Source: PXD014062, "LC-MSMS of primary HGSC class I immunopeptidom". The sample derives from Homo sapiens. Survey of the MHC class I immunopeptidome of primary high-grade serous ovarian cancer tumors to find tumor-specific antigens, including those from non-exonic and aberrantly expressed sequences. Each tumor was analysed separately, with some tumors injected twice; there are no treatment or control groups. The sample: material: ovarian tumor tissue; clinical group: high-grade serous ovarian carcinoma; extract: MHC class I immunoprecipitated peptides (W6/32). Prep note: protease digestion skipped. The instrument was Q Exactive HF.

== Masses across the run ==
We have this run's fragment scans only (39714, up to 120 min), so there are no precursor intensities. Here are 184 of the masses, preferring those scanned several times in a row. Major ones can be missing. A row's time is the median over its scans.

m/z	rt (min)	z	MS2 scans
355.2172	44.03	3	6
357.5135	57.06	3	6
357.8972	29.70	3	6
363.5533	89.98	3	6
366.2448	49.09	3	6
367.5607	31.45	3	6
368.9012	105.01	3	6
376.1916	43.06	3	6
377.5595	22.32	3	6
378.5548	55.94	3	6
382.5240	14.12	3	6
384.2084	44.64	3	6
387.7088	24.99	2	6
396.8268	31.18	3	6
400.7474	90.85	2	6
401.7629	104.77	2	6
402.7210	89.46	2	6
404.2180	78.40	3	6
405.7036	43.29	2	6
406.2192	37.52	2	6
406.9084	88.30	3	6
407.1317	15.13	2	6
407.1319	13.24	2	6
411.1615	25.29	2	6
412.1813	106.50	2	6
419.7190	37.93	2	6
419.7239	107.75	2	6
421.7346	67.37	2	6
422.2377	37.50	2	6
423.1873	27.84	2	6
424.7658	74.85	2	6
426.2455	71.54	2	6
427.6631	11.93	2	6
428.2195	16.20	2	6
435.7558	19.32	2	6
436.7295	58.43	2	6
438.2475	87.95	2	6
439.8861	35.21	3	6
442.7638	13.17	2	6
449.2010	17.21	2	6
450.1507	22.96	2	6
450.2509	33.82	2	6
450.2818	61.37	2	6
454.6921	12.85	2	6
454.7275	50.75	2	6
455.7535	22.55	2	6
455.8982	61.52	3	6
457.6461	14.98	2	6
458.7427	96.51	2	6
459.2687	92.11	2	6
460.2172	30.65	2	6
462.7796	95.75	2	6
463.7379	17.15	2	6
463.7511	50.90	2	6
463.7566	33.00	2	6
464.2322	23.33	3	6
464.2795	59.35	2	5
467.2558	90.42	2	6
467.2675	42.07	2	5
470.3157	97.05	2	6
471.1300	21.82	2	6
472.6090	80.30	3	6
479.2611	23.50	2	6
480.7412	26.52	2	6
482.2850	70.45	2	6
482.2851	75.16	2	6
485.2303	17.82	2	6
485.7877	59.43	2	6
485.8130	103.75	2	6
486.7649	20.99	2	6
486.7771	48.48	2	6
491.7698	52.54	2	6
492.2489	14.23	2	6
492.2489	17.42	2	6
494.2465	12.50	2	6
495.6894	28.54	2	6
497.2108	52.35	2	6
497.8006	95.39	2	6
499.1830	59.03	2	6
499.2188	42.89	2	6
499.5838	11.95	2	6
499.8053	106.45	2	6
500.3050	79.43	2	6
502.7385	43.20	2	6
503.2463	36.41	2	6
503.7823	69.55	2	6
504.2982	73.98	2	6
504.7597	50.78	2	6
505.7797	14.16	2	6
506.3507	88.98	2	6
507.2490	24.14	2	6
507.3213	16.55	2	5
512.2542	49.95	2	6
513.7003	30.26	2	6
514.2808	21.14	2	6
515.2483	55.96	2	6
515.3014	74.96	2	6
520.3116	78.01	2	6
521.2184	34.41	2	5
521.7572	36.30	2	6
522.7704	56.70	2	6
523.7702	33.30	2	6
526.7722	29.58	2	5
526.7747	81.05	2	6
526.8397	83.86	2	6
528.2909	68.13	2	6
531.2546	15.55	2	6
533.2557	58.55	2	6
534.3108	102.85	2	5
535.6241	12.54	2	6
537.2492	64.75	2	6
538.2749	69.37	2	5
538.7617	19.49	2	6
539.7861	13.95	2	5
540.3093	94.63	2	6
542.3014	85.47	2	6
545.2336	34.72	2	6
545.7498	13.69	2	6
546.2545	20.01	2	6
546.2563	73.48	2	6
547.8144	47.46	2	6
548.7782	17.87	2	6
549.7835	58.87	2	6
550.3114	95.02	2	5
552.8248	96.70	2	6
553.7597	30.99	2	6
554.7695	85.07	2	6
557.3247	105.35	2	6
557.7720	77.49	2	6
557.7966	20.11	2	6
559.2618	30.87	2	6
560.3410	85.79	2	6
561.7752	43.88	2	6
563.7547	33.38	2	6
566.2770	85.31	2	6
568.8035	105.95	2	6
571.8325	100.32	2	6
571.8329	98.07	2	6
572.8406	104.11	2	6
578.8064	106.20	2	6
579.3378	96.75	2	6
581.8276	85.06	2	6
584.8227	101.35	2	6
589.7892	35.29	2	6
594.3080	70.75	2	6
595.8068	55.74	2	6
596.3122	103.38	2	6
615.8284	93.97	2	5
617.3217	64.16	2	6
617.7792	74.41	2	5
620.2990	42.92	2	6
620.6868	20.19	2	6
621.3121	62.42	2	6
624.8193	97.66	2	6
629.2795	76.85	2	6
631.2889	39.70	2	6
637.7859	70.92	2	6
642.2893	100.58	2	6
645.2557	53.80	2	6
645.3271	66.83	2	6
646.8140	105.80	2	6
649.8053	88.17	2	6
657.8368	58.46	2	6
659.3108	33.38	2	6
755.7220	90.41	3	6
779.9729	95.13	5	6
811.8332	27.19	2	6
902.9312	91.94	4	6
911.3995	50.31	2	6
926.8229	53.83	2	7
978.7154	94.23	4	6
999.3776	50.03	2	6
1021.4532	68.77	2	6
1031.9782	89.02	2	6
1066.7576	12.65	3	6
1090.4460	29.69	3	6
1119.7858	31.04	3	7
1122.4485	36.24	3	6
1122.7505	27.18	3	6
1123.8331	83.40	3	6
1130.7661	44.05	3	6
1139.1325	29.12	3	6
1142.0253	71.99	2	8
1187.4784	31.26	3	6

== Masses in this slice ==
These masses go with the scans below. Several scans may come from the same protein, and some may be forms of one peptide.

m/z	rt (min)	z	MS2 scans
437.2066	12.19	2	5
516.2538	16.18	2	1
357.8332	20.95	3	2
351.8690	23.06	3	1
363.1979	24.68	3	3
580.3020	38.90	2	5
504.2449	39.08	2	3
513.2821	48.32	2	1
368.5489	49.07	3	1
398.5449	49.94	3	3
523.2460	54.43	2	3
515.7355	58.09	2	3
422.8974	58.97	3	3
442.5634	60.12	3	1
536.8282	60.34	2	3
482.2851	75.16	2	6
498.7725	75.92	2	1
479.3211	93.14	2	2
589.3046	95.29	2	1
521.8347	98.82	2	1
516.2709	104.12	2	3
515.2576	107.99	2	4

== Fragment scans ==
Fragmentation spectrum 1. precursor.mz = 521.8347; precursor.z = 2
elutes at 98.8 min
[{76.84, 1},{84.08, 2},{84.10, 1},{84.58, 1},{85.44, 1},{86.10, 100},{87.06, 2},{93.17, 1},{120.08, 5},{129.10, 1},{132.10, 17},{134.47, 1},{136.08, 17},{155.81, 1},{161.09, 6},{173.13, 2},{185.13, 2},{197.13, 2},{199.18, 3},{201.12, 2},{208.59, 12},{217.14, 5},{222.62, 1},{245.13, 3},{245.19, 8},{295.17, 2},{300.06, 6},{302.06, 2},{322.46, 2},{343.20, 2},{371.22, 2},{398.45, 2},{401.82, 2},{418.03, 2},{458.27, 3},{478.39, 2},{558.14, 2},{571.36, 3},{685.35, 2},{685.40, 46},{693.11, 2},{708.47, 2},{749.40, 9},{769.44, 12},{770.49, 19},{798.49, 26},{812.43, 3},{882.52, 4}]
Assigned peaks:
* 132.10 = y1
* 245.19 = y2
* 458.27 = b4
* 571.36 = b5
* 685.40 = b6
* 343.20 = b6^2
* 798.49 = b7
* 770.49 = a7
* 173.13 = internal IS-CO
* 201.12 = internal IS
* 86.10 = immonium L/I
* 87.06 = immonium N
Candidate: RISTINILL
Certainty: 0.85

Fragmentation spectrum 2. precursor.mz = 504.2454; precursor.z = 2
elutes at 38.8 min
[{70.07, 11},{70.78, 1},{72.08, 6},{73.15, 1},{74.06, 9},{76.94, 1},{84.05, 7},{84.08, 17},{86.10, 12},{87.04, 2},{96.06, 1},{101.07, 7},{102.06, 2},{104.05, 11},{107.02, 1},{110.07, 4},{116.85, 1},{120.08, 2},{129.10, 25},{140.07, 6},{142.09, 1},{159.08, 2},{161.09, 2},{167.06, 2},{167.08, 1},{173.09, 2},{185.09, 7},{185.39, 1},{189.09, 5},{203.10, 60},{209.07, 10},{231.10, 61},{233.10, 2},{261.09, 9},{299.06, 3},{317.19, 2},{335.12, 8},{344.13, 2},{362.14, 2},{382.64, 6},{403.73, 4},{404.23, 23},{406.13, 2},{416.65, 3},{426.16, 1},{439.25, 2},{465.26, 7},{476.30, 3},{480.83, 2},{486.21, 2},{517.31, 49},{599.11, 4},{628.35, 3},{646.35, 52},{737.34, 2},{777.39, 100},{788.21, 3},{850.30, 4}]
Assigned peaks:
* 161.09 = y2
* 317.19 = y3
* 404.23 = y4
* 517.31 = y5
* 646.35 = y6
* 777.39 = y7
* 231.10 = b2
* 362.14 = b3
* 628.35 = y6-H2O
* 344.13 = b3-H2O
* 74.06 = a1
* 203.10 = a2
* 233.10 = internal EM-CO
* 261.09 = internal EM
* 84.05 = immonium E-H2O
* 86.10 = immonium L/I
* 102.06 = immonium E
* 104.05 = immonium M
Candidate: TEMEISRAA
Certainty: 0.99

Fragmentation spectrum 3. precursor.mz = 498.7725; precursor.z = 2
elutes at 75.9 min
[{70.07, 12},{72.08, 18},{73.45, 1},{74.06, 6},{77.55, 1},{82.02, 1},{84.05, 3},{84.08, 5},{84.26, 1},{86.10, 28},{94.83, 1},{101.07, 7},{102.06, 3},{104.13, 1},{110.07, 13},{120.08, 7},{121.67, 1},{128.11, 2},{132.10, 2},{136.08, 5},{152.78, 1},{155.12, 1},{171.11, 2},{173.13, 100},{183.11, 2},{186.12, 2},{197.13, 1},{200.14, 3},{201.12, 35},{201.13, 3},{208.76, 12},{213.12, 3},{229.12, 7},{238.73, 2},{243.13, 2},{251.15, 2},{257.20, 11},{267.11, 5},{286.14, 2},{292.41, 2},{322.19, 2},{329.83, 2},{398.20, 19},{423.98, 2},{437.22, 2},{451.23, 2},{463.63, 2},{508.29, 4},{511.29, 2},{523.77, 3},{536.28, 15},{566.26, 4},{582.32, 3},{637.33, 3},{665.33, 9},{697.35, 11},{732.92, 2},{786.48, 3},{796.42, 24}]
Assigned peaks:
* 132.10 = y1
* 398.20 = y3
* 511.29 = y4
* 582.32 = y5
* 697.35 = y6
* 796.42 = y7
* 201.12 = b2
* 243.13 = y2-H2O
* 183.11 = b2-H2O
* 74.06 = a1
* 173.13 = a2
* 251.15 = internal LH
* 267.11 = internal HE
* 286.14 = internal VDA
* 322.19 = internal ALH
* 437.22 = internal DALH
* 451.23 = internal ALHE
* 72.08 = immonium V
* 84.05 = immonium E-H2O
* 86.10 = immonium L/I
* 102.06 = immonium E
* 110.07 = immonium H
Candidate: TVVDALHEI
Certainty: 0.99

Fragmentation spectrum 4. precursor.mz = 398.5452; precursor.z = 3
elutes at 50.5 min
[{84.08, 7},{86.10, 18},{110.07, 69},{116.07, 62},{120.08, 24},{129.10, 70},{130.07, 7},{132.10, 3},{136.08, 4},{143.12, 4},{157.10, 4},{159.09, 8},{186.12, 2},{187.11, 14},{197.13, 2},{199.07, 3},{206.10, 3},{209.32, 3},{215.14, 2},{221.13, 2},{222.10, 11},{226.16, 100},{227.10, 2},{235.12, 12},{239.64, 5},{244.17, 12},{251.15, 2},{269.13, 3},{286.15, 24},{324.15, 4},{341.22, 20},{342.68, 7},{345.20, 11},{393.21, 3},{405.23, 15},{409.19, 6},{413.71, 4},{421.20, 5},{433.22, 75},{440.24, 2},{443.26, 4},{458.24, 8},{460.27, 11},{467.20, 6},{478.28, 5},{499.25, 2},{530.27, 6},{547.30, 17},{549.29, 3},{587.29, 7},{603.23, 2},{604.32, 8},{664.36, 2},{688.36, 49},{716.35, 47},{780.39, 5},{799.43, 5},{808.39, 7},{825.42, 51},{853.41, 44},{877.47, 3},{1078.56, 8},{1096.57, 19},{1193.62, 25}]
Assigned peaks:
* 116.07 = y1
* 244.17 = y2
* 341.22 = y3
* 478.28 = y4
* 239.64 = y4^2
* 664.36 = y5
* 286.15 = b2
* 433.22 = b3
* 530.27 = b4
* 716.35 = b5
* 853.41 = b6
* 1078.56 = b8
* 226.16 = y2-H2O
* 460.27 = y4-H2O
* 269.13 = b2-NH3
* 405.23 = a3
* 688.36 = a5
* 825.42 = a6
* 1193.62 = p
* 235.12 = internal HP
* 324.15 = internal WH
* 421.20 = internal PWH
* 84.08 = immonium K-NH3
* 110.07 = immonium H
* 120.08 = immonium F
* 159.09 = immonium W
Candidate: REFPWHPKP
Certainty: 0.99

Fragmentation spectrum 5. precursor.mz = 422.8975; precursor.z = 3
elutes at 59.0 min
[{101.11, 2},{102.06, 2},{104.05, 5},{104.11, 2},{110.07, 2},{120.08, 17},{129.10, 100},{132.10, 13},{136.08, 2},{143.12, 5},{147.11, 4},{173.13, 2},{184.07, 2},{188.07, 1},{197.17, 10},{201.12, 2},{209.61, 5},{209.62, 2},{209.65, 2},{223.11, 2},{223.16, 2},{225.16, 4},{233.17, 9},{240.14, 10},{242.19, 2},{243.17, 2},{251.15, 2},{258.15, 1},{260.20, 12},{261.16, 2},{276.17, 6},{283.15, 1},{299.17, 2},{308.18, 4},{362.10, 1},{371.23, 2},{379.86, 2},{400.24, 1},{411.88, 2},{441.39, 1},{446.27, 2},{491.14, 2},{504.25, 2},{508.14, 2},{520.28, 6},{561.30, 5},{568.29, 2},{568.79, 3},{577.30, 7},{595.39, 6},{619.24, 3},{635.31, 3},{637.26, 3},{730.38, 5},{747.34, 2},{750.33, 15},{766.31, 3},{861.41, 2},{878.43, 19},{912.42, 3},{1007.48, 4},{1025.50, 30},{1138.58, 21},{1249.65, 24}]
Assigned peaks:
* 132.10 = y1
* 260.20 = y2
* 520.28 = y4
* 635.31 = y5
* 750.33 = y6
* 1025.50 = y8
* 1138.58 = y9
* 242.19 = b2
* 1007.48 = b8
* 504.25 = b8^2
* 568.29 = b9^2
* 243.17 = y2-NH3
* 371.23 = y3-H2O
* 225.16 = b2-NH3
* 308.18 = b5-NH3^2
* 730.38 = b6-NH3
* 861.41 = b7-NH3
* 101.11 = a1
* 233.17 = internal LF-CO
* 240.14 = internal EK-H2O
* 258.15 = internal EK
* 261.16 = internal LF
* 276.17 = internal FK
* 362.10 = internal DDM
* 491.14 = internal DDME
* 102.06 = immonium E
* 104.05 = immonium M
* 120.08 = immonium F
Candidate: KLFKDDMEKL
Certainty: 0.99

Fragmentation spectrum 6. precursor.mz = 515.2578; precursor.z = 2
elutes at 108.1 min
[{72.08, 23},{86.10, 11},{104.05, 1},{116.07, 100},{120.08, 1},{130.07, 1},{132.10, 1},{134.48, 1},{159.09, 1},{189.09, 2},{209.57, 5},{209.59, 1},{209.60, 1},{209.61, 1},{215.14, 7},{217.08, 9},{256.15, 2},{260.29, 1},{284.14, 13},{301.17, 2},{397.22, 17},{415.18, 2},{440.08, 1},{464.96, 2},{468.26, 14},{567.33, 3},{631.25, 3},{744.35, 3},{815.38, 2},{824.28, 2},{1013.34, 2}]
Assigned peaks:
* 116.07 = y1
* 215.14 = y2
* 217.08 = b2
* 631.25 = b5
* 744.35 = b6
* 815.38 = b7
* 189.09 = a2
* 256.15 = internal PW-CO
* 284.14 = internal PW
* 397.22 = internal PWL
* 415.18 = internal MPW
* 468.26 = internal PWLA
* 567.33 = internal PWLAV
* 72.08 = immonium V
* 86.10 = immonium L/I
* 104.05 = immonium M
* 159.09 = immonium W
Candidate: SEMPWLAVP
Certainty: 0.99

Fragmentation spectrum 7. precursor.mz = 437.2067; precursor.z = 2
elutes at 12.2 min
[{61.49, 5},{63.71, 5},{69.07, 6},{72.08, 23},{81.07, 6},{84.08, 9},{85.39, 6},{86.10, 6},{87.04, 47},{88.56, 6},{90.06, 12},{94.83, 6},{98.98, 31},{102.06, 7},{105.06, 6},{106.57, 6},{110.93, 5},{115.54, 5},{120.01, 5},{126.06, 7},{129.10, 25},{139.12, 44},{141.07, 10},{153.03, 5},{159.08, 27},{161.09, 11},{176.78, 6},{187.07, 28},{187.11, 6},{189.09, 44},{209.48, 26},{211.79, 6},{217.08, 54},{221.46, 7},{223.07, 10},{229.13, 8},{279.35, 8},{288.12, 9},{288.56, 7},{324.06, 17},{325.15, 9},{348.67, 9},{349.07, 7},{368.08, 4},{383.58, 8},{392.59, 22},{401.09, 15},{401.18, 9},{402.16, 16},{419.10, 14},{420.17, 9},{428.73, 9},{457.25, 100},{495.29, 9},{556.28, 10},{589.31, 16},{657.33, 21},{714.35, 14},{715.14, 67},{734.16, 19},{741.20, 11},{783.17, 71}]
Assigned peaks:
* 90.06 = y1
* 457.25 = y5
* 229.13 = y5^2
* 657.33 = y7
* 217.08 = b2
* 288.12 = b3
* 189.09 = a2
* 102.06 = immonium E
Candidate: SEAEPGRGA
Certainty: 0.85

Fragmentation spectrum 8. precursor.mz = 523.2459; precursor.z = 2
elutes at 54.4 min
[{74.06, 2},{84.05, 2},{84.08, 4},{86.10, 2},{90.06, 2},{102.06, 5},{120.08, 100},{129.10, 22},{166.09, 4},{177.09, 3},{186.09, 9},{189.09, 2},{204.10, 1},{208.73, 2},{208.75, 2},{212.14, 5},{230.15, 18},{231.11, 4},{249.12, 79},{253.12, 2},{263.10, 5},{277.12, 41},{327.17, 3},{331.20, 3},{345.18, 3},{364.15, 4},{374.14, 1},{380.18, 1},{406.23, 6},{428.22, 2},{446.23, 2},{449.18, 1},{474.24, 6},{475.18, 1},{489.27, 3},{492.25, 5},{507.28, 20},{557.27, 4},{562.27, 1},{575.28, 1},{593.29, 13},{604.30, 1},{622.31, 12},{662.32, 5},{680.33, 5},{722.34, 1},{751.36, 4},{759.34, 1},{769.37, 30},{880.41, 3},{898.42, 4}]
Assigned peaks:
* 90.06 = y1
* 177.09 = y2
* 406.23 = y4
* 507.28 = y5
* 622.31 = y6
* 769.37 = y7
* 898.42 = y8
* 277.12 = b2
* 489.27 = y5-H2O
* 604.30 = y6-H2O
* 751.36 = y7-H2O
* 880.41 = y8-H2O
* 249.12 = a2
* 189.09 = internal TS
* 212.14 = internal TK-H2O
* 230.15 = internal TK
* 263.10 = internal FD
* 327.17 = internal DTK-H2O
* 331.20 = internal TKT
* 345.18 = internal DTK
* 364.15 = internal FDT
* 446.23 = internal DTKT
* 492.25 = internal FDTK
* 74.06 = immonium T
* 84.05 = immonium E-H2O
* 84.08 = immonium K-NH3
* 102.06 = immonium E
* 120.08 = immonium F
Candidate: FEFDTKTSA
Certainty: 0.99

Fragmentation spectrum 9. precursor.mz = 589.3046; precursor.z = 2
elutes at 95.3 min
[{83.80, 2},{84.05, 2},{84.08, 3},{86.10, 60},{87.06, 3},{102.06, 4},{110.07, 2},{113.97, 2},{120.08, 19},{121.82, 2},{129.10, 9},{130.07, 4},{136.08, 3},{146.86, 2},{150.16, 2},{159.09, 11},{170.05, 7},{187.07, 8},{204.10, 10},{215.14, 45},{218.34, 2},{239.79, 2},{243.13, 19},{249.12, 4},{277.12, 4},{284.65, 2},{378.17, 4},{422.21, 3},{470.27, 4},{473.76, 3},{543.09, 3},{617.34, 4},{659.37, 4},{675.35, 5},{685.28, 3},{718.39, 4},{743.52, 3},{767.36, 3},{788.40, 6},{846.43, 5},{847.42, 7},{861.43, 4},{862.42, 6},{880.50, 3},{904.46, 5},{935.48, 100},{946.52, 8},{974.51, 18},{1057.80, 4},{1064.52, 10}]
Assigned peaks:
* 204.10 = y2
* 659.37 = y5
* 788.40 = y6
* 935.48 = y7
* 1064.52 = y8
* 243.13 = b2
* 675.35 = b5
* 861.43 = b6
* 974.51 = b7
* 187.07 = y2-NH3
* 422.21 = b6-H2O^2
* 215.14 = a2
* 946.52 = a7
* 249.12 = internal EF-CO
* 277.12 = internal EF
* 84.05 = immonium E-H2O
* 86.10 = immonium L/I
* 87.06 = immonium N
* 102.06 = immonium E
* 120.08 = immonium F
* 159.09 = immonium W
Candidate: LEFERWLNA
Certainty: 0.99

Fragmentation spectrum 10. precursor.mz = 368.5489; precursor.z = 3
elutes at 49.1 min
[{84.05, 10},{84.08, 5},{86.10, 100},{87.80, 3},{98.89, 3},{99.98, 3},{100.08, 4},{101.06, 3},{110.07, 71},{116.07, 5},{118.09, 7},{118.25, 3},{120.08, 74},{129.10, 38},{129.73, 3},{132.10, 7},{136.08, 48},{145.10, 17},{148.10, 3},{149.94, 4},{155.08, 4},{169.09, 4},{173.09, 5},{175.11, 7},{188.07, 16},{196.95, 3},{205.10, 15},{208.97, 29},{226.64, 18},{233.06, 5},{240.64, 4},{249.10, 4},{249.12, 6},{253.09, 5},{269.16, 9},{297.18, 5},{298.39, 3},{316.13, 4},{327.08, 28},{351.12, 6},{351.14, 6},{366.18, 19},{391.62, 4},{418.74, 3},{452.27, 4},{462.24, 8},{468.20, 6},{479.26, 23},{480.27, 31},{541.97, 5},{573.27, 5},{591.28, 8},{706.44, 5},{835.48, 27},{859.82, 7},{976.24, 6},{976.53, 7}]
Assigned peaks:
* 132.10 = y1
* 269.16 = y2
* 480.27 = b4
* 240.64 = b4^2
* 297.18 = b5^2
* 706.44 = b6
* 835.48 = b7
* 452.27 = a4
* 84.05 = immonium E-H2O
* 86.10 = immonium L/I
* 110.07 = immonium H
Candidate: RVSHLIEHL
Certainty: 0.95

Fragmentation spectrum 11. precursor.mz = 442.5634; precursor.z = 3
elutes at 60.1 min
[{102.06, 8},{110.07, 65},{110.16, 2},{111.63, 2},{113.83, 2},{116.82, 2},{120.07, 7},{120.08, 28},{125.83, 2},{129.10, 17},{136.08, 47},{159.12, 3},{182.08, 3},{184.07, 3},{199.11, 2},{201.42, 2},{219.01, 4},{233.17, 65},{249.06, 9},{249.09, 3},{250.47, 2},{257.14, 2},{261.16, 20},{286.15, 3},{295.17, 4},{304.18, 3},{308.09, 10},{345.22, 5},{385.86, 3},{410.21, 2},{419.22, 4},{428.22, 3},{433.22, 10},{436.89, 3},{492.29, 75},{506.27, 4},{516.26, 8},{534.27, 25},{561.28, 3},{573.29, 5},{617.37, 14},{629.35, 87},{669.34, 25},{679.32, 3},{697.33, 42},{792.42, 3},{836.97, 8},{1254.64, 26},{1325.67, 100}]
Assigned peaks:
* 345.22 = y3
* 492.29 = y4
* 629.35 = y5
* 792.42 = y6
* 286.15 = b2
* 433.22 = b3
* 534.27 = b4
* 697.33 = b5
* 516.26 = b4-H2O
* 679.32 = b5-H2O
* 506.27 = a4
* 669.34 = a5
* 436.89 = p-NH3^3
* 1325.67 = p
* 304.18 = internal FR
* 102.06 = immonium E
* 110.07 = immonium H
* 120.08 = immonium F
* 136.08 = immonium Y
Candidate: REFTYHFRVA
Certainty: 0.99

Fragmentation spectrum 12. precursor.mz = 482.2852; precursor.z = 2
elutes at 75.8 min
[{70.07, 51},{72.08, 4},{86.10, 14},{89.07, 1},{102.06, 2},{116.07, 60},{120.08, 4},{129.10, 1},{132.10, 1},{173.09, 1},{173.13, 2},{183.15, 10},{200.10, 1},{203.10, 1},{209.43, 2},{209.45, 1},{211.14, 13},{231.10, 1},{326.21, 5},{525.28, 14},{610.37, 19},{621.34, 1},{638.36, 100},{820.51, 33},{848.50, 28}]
Assigned peaks:
* 116.07 = y1
* 326.21 = y3
* 525.28 = b5
* 638.36 = b6
* 848.50 = b8
* 211.14 = y2-H2O
* 621.34 = b6-NH3
* 610.37 = a6
* 820.51 = a8
* 70.07 = immonium P
* 86.10 = immonium L/I
Candidate: KPQNGIPLP
Certainty: 0.95

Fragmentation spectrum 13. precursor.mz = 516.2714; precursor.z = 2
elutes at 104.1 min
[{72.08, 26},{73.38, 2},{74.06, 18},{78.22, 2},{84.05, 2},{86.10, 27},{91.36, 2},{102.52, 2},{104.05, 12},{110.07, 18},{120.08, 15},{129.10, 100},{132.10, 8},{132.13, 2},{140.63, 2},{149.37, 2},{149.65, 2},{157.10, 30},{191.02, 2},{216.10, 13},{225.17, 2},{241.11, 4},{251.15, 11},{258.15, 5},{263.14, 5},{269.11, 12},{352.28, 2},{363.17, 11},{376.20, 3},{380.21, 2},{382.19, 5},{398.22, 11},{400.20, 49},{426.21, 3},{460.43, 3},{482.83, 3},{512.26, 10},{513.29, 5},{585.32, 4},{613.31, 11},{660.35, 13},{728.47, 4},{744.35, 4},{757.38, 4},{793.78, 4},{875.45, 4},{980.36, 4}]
Assigned peaks:
* 132.10 = y1
* 263.14 = y2
* 400.20 = y3
* 513.29 = y4
* 660.35 = y5
* 875.45 = y7
* 157.10 = b2
* 258.15 = b3
* 382.19 = y3-H2O
* 757.38 = y6-NH3
* 376.20 = b7-H2O^2
* 129.10 = a2
* 216.10 = internal TN
* 241.11 = internal HM-CO
* 251.15 = internal IH
* 269.11 = internal HM
* 363.17 = internal TNF
* 398.22 = internal FIH
* 512.26 = internal NFIH
* 72.08 = immonium V
* 74.06 = immonium T
* 86.10 = immonium L/I
* 104.05 = immonium M
* 110.07 = immonium H
* 120.08 = immonium F
Candidate: GVTNFIHML
Certainty: 0.99

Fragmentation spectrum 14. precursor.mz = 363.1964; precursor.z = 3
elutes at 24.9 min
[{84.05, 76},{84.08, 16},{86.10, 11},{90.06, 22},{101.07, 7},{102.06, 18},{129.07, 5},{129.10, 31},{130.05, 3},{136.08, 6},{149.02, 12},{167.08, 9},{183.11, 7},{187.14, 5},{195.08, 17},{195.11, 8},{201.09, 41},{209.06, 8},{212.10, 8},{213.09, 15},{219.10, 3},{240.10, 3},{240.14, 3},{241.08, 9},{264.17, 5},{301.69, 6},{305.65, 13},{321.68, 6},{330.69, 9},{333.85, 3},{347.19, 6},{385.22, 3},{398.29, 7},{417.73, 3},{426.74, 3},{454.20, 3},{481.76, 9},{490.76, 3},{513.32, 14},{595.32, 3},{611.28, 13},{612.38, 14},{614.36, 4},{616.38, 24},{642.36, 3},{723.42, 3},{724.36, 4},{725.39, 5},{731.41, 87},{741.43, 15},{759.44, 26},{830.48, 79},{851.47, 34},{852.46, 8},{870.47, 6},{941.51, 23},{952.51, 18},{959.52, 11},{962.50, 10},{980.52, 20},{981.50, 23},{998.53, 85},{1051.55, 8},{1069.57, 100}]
Assigned peaks:
* 90.06 = y1
* 219.10 = y2
* 347.19 = y3
* 616.38 = y5
* 731.41 = y6
* 830.48 = y7
* 959.52 = y8
* 998.53 = b8
* 201.09 = y2-H2O
* 941.51 = y8-H2O
* 240.10 = b2-H2O
* 241.08 = b2-NH3
* 454.20 = b4-H2O
* 611.28 = b5-NH3
* 305.65 = b5-H2O^2
* 724.36 = b6-NH3
* 851.47 = b7-H2O
* 852.46 = b7-NH3
* 426.74 = b7-NH3^2
* 980.52 = b8-H2O
* 981.50 = b8-NH3
* 490.76 = b8-H2O^2
* 101.07 = a1
* 385.22 = internal DRI
* 398.29 = internal RIK
* 513.32 = internal DRIK
* 84.05 = immonium E-H2O
* 84.08 = immonium K-NH3
* 86.10 = immonium L/I
* 102.06 = immonium E
Candidate: QEVDRIKEA
Certainty: 0.99

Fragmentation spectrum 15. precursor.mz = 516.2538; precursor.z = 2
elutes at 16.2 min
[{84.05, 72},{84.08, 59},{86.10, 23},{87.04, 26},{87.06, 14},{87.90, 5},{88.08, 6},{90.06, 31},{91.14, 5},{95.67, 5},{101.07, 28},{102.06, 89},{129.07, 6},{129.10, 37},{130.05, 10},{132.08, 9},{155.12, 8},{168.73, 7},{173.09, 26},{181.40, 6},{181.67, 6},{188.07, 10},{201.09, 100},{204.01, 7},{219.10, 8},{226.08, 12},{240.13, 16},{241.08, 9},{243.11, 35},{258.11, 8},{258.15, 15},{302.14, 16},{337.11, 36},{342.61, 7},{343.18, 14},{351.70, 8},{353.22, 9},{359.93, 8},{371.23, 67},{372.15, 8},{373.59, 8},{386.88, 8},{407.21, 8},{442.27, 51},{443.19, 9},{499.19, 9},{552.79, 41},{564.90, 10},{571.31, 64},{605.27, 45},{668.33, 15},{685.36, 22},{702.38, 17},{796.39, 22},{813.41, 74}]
Assigned peaks:
* 90.06 = y1
* 219.10 = y2
* 258.15 = b2
* 371.23 = b3
* 442.27 = b4
* 571.31 = b5
* 685.36 = b6
* 343.18 = b6^2
* 813.41 = b7
* 407.21 = b7^2
* 201.09 = y2-H2O
* 443.19 = y4-H2O
* 240.13 = b2-H2O
* 353.22 = b3-H2O
* 668.33 = b6-NH3
* 796.39 = b7-NH3
* 243.11 = internal NQ
* 258.11 = internal QE
* 372.15 = internal ENQ
* 84.05 = immonium E-H2O
* 84.08 = immonium K-NH3
* 86.10 = immonium L/I
* 87.06 = immonium N
* 101.07 = immonium Q
* 102.06 = immonium E
Candidate: KEIAENQEA
Certainty: 0.99

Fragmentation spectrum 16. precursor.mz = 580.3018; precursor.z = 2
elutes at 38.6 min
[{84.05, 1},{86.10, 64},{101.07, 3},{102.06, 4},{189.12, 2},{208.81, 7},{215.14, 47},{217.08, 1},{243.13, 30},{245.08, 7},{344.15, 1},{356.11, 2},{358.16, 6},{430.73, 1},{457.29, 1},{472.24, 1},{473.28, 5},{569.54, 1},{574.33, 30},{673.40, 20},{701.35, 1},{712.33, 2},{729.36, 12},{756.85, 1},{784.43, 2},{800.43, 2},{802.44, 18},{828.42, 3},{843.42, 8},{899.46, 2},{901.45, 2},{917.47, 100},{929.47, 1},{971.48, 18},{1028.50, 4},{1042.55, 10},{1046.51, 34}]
Assigned peaks:
* 189.12 = y2
* 473.28 = y4
* 574.33 = y5
* 673.40 = y6
* 802.44 = y7
* 917.47 = y8
* 1046.51 = y9
* 243.13 = b2
* 358.16 = b3
* 843.42 = b7
* 971.48 = b8
* 784.43 = y7-H2O
* 899.46 = y8-H2O
* 1028.50 = y9-H2O
* 215.14 = a2
* 217.08 = internal ED-CO
* 245.08 = internal ED
* 344.15 = internal DEV
* 84.05 = immonium E-H2O
* 86.10 = immonium L/I
* 101.07 = immonium Q
* 102.06 = immonium E
Candidate: IEDEVTRQVA
Certainty: 0.99

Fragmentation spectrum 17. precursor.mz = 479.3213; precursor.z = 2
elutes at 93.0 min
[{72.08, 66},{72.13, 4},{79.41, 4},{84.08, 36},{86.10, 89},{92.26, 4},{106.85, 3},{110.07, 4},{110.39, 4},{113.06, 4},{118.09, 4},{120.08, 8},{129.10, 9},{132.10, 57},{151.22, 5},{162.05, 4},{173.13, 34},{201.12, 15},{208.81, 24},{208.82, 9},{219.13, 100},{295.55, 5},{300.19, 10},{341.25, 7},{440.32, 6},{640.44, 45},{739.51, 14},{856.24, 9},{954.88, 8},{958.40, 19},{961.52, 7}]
Assigned peaks:
* 132.10 = y1
* 219.13 = y2
* 341.25 = b3
* 440.32 = b4
* 640.44 = b6
* 739.51 = b7
* 201.12 = y2-H2O
* 300.19 = y3-H2O
* 72.08 = immonium V
* 84.08 = immonium K-NH3
* 86.10 = immonium L/I
Candidate: KVIVSLVSL
Certainty: 0.99

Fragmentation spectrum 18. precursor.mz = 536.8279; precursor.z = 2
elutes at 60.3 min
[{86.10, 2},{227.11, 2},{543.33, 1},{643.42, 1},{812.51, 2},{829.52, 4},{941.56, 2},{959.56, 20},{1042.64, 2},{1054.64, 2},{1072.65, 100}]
Assigned peaks:
* 643.42 = y5
* 829.52 = y7
* 543.33 = b5
* 812.51 = b7
* 941.56 = b8
* 227.11 = b2-NH3
* 1072.65 = p
* 86.10 = immonium L/I
Candidate: SRSVIIREL
Certainty: 0.90

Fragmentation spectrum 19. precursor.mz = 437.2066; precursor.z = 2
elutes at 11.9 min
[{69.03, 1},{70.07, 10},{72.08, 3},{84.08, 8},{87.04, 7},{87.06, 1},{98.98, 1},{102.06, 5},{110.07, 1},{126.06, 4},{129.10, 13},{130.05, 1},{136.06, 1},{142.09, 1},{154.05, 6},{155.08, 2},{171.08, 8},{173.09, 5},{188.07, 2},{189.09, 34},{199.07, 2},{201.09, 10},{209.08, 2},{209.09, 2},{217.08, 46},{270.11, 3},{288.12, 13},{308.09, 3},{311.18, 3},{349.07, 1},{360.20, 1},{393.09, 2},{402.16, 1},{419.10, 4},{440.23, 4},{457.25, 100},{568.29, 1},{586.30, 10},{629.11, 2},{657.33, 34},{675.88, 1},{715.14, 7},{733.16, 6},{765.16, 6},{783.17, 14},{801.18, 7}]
Same precursor as scan 7 and at about the same time. Recurring here: that scan's b2, b3, y5 and y7.
Assigned peaks:
* 360.20 = y4
* 457.25 = y5
* 586.30 = y6
* 657.33 = y7
* 217.08 = b2
* 288.12 = b3
* 440.23 = y5-NH3
* 568.29 = y6-H2O
* 199.07 = b2-H2O
* 270.11 = b3-H2O
* 189.09 = a2
* 155.08 = internal PG
* 173.09 = internal EA-CO
* 201.09 = internal EA
* 311.18 = internal PGR
* 70.07 = immonium P
* 102.06 = immonium E
Candidate: SEAEPGRGA
Certainty: 0.99

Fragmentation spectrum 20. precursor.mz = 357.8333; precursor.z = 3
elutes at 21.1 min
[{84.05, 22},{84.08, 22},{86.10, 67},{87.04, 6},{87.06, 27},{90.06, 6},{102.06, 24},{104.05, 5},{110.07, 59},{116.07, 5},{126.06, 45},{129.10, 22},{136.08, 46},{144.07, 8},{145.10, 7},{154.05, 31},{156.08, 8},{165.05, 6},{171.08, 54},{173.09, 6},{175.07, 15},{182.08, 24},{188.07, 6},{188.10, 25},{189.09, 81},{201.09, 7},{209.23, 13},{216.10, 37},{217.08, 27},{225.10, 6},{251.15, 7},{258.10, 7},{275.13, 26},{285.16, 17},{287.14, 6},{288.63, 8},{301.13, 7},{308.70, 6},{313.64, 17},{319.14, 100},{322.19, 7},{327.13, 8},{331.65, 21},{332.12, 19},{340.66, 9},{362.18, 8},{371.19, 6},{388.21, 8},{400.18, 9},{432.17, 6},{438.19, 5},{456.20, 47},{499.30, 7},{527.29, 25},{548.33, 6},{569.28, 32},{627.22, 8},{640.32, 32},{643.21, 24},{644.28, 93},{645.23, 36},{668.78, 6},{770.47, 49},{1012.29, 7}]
Assigned peaks:
* 182.08 = y1
* 319.14 = y2
* 456.20 = y3
* 569.28 = y4
* 640.32 = y5
* 371.19 = y6^2
* 217.08 = b2
* 432.17 = b4
* 301.13 = y2-H2O
* 438.19 = y3-H2O
* 362.18 = y6-H2O^2
* 189.09 = a2
* 287.14 = internal NTA
* 322.19 = internal AIH
* 388.21 = internal IHH
* 84.05 = immonium E-H2O
* 86.10 = immonium L/I
* 87.06 = immonium N
* 102.06 = immonium E
* 110.07 = immonium H
* 136.08 = immonium Y
Candidate: SENTAIHHY
Certainty: 0.99

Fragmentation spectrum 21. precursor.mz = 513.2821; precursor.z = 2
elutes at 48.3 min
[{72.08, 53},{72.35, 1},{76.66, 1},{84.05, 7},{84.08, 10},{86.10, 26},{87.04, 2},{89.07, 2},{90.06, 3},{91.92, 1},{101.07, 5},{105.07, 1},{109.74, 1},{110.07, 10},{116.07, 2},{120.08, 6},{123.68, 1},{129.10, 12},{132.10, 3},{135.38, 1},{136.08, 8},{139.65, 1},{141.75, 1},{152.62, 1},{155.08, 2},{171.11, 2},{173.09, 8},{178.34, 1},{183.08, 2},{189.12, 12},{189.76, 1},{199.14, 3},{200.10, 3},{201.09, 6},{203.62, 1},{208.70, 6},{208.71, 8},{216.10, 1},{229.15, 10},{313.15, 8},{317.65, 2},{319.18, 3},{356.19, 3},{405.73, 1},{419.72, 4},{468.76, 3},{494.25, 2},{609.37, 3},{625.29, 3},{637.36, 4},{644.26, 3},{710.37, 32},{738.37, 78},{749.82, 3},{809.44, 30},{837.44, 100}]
Assigned peaks:
* 90.06 = y1
* 189.12 = y2
* 201.09 = b2
* 494.25 = b4
* 625.29 = b5
* 313.15 = b5^2
* 738.37 = b6
* 837.44 = b7
* 468.76 = b8^2
* 171.11 = y2-H2O
* 183.08 = b2-H2O
* 173.09 = a2
* 710.37 = a6
* 809.44 = a7
* 199.14 = internal VV
* 72.08 = immonium V
* 84.05 = immonium E-H2O
* 86.10 = immonium L/I
* 110.07 = immonium H
Candidate: AEHRMLVVA
Certainty: 0.99

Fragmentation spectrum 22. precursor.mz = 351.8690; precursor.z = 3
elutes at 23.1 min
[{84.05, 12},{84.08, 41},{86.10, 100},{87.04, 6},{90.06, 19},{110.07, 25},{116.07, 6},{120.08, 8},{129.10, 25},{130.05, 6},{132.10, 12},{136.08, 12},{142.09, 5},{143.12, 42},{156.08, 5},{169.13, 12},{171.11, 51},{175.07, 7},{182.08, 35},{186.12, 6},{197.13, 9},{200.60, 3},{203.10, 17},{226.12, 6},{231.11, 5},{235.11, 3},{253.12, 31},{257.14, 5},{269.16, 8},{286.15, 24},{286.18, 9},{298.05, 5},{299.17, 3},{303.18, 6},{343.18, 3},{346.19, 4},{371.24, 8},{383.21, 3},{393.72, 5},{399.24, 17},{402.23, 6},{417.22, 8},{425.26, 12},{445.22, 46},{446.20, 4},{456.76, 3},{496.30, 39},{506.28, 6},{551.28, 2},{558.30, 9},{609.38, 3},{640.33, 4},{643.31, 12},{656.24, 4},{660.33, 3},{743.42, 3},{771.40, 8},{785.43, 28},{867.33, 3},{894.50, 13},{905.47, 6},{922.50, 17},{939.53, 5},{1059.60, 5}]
Assigned peaks:
* 132.10 = y1
* 269.16 = y2
* 425.26 = y3
* 496.30 = y4
* 609.38 = y5
* 445.22 = b4
* 558.30 = b5
* 785.43 = b7
* 922.50 = b8
* 905.47 = b8-NH3
* 303.18 = a3
* 417.22 = a4
* 894.50 = a8
* 346.19 = p-NH3^3
* 299.17 = internal NIA
* 86.10 = immonium L/I
* 110.07 = immonium H
Candidate: SRSNIARHL
Certainty: 0.99

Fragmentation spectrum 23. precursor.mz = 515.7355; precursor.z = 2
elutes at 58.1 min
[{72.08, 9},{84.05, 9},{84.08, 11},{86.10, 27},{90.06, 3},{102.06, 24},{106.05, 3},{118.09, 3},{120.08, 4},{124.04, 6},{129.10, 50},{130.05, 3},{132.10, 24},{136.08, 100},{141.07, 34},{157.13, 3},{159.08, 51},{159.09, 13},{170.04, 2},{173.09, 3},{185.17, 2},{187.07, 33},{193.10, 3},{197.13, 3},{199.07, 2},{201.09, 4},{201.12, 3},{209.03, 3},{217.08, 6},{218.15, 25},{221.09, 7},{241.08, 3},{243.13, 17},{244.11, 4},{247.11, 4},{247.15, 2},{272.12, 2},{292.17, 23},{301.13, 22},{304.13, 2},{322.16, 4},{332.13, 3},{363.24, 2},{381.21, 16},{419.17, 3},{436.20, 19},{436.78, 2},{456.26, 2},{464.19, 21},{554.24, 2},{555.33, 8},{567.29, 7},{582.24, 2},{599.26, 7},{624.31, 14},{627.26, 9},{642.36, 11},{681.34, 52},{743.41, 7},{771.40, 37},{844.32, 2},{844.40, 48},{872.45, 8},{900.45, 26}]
Assigned peaks:
* 90.06 = y1
* 218.15 = y2
* 381.21 = y3
* 567.29 = y4
* 624.31 = y5
* 681.34 = y6
* 844.40 = y7
* 187.07 = b2
* 201.12 = y2-NH3
* 332.13 = b3-H2O
* 159.08 = a2
* 193.10 = internal YG-CO
* 221.09 = internal YG
* 244.11 = internal GW
* 292.17 = internal YK
* 301.13 = internal GGW
* 464.19 = internal YGGW
* 84.05 = immonium E-H2O
* 84.08 = immonium K-NH3
* 102.06 = immonium E
* 136.08 = immonium Y
* 159.09 = immonium W
Candidate: GEYGGWYKA
Certainty: 0.99

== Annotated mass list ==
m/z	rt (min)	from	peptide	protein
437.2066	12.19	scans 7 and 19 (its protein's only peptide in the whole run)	SEAEPGRGA	MROH6 (rests on one peptide)
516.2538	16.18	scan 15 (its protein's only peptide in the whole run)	KEIAENQEA	TP53BP2 (rests on one peptide)
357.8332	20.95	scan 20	SENTAIHHY	IFIT5
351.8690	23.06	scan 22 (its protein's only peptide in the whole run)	SRSNIARHL	IGSF6 (rests on one peptide)
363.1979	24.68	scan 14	QEVDRIKEA	KIF5B (or a close relative)
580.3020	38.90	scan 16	IEDEVTRQVA	MACF1 (or a close relative)
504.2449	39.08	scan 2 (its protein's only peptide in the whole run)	TEMEISRAA	HYPK (rests on one peptide)
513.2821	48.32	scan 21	AEHRMLVVA	UBR5
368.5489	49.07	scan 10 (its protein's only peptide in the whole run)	RVSHLIEHL	ZNF181 (rests on one peptide)
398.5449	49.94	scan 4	REFPWHPKP	NXN
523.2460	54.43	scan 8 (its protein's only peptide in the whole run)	FEFDTKTSA	UCHL5 (rests on one peptide)
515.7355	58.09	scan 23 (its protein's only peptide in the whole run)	GEYGGWYKA	KLC1 (rests on one peptide)
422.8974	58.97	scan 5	KLFKDDMEKL	AKAP9
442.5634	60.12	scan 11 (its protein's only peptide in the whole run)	REFTYHFRVA	MYRF (rests on one peptide)
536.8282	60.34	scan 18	SRSVIIREL	UBR5
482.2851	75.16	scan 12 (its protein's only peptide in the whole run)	KPQNGIPLP	SH3BGR (rests on one peptide)
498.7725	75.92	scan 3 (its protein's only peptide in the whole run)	TVVDALHEI	IGFBP7 (rests on one peptide)
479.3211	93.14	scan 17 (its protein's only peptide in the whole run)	KVIVSLVSL	TMEM176B (rests on one peptide)
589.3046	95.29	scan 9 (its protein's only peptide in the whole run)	LEFERWLNA	RNPEPL1 (rests on one peptide)
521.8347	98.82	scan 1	RISTINILL	URB1
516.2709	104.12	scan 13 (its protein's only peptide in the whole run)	GVTNFIHML	FOXRED2 (rests on one peptide)
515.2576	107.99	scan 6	SEMPWLAVP	NXN

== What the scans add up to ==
- Scans 4 and 6: 2 peptides of Nucleoredoxin (NXN, Q6DKJ4). These scans cover residues 248-256 and 303-311 of its 435 residues.
- Scans 18 and 21: 2 peptides of E3 ubiquitin-protein ligase UBR5 (UBR5, O95071). These scans cover residues 201-209 and 2639-2647 of its 2799 residues.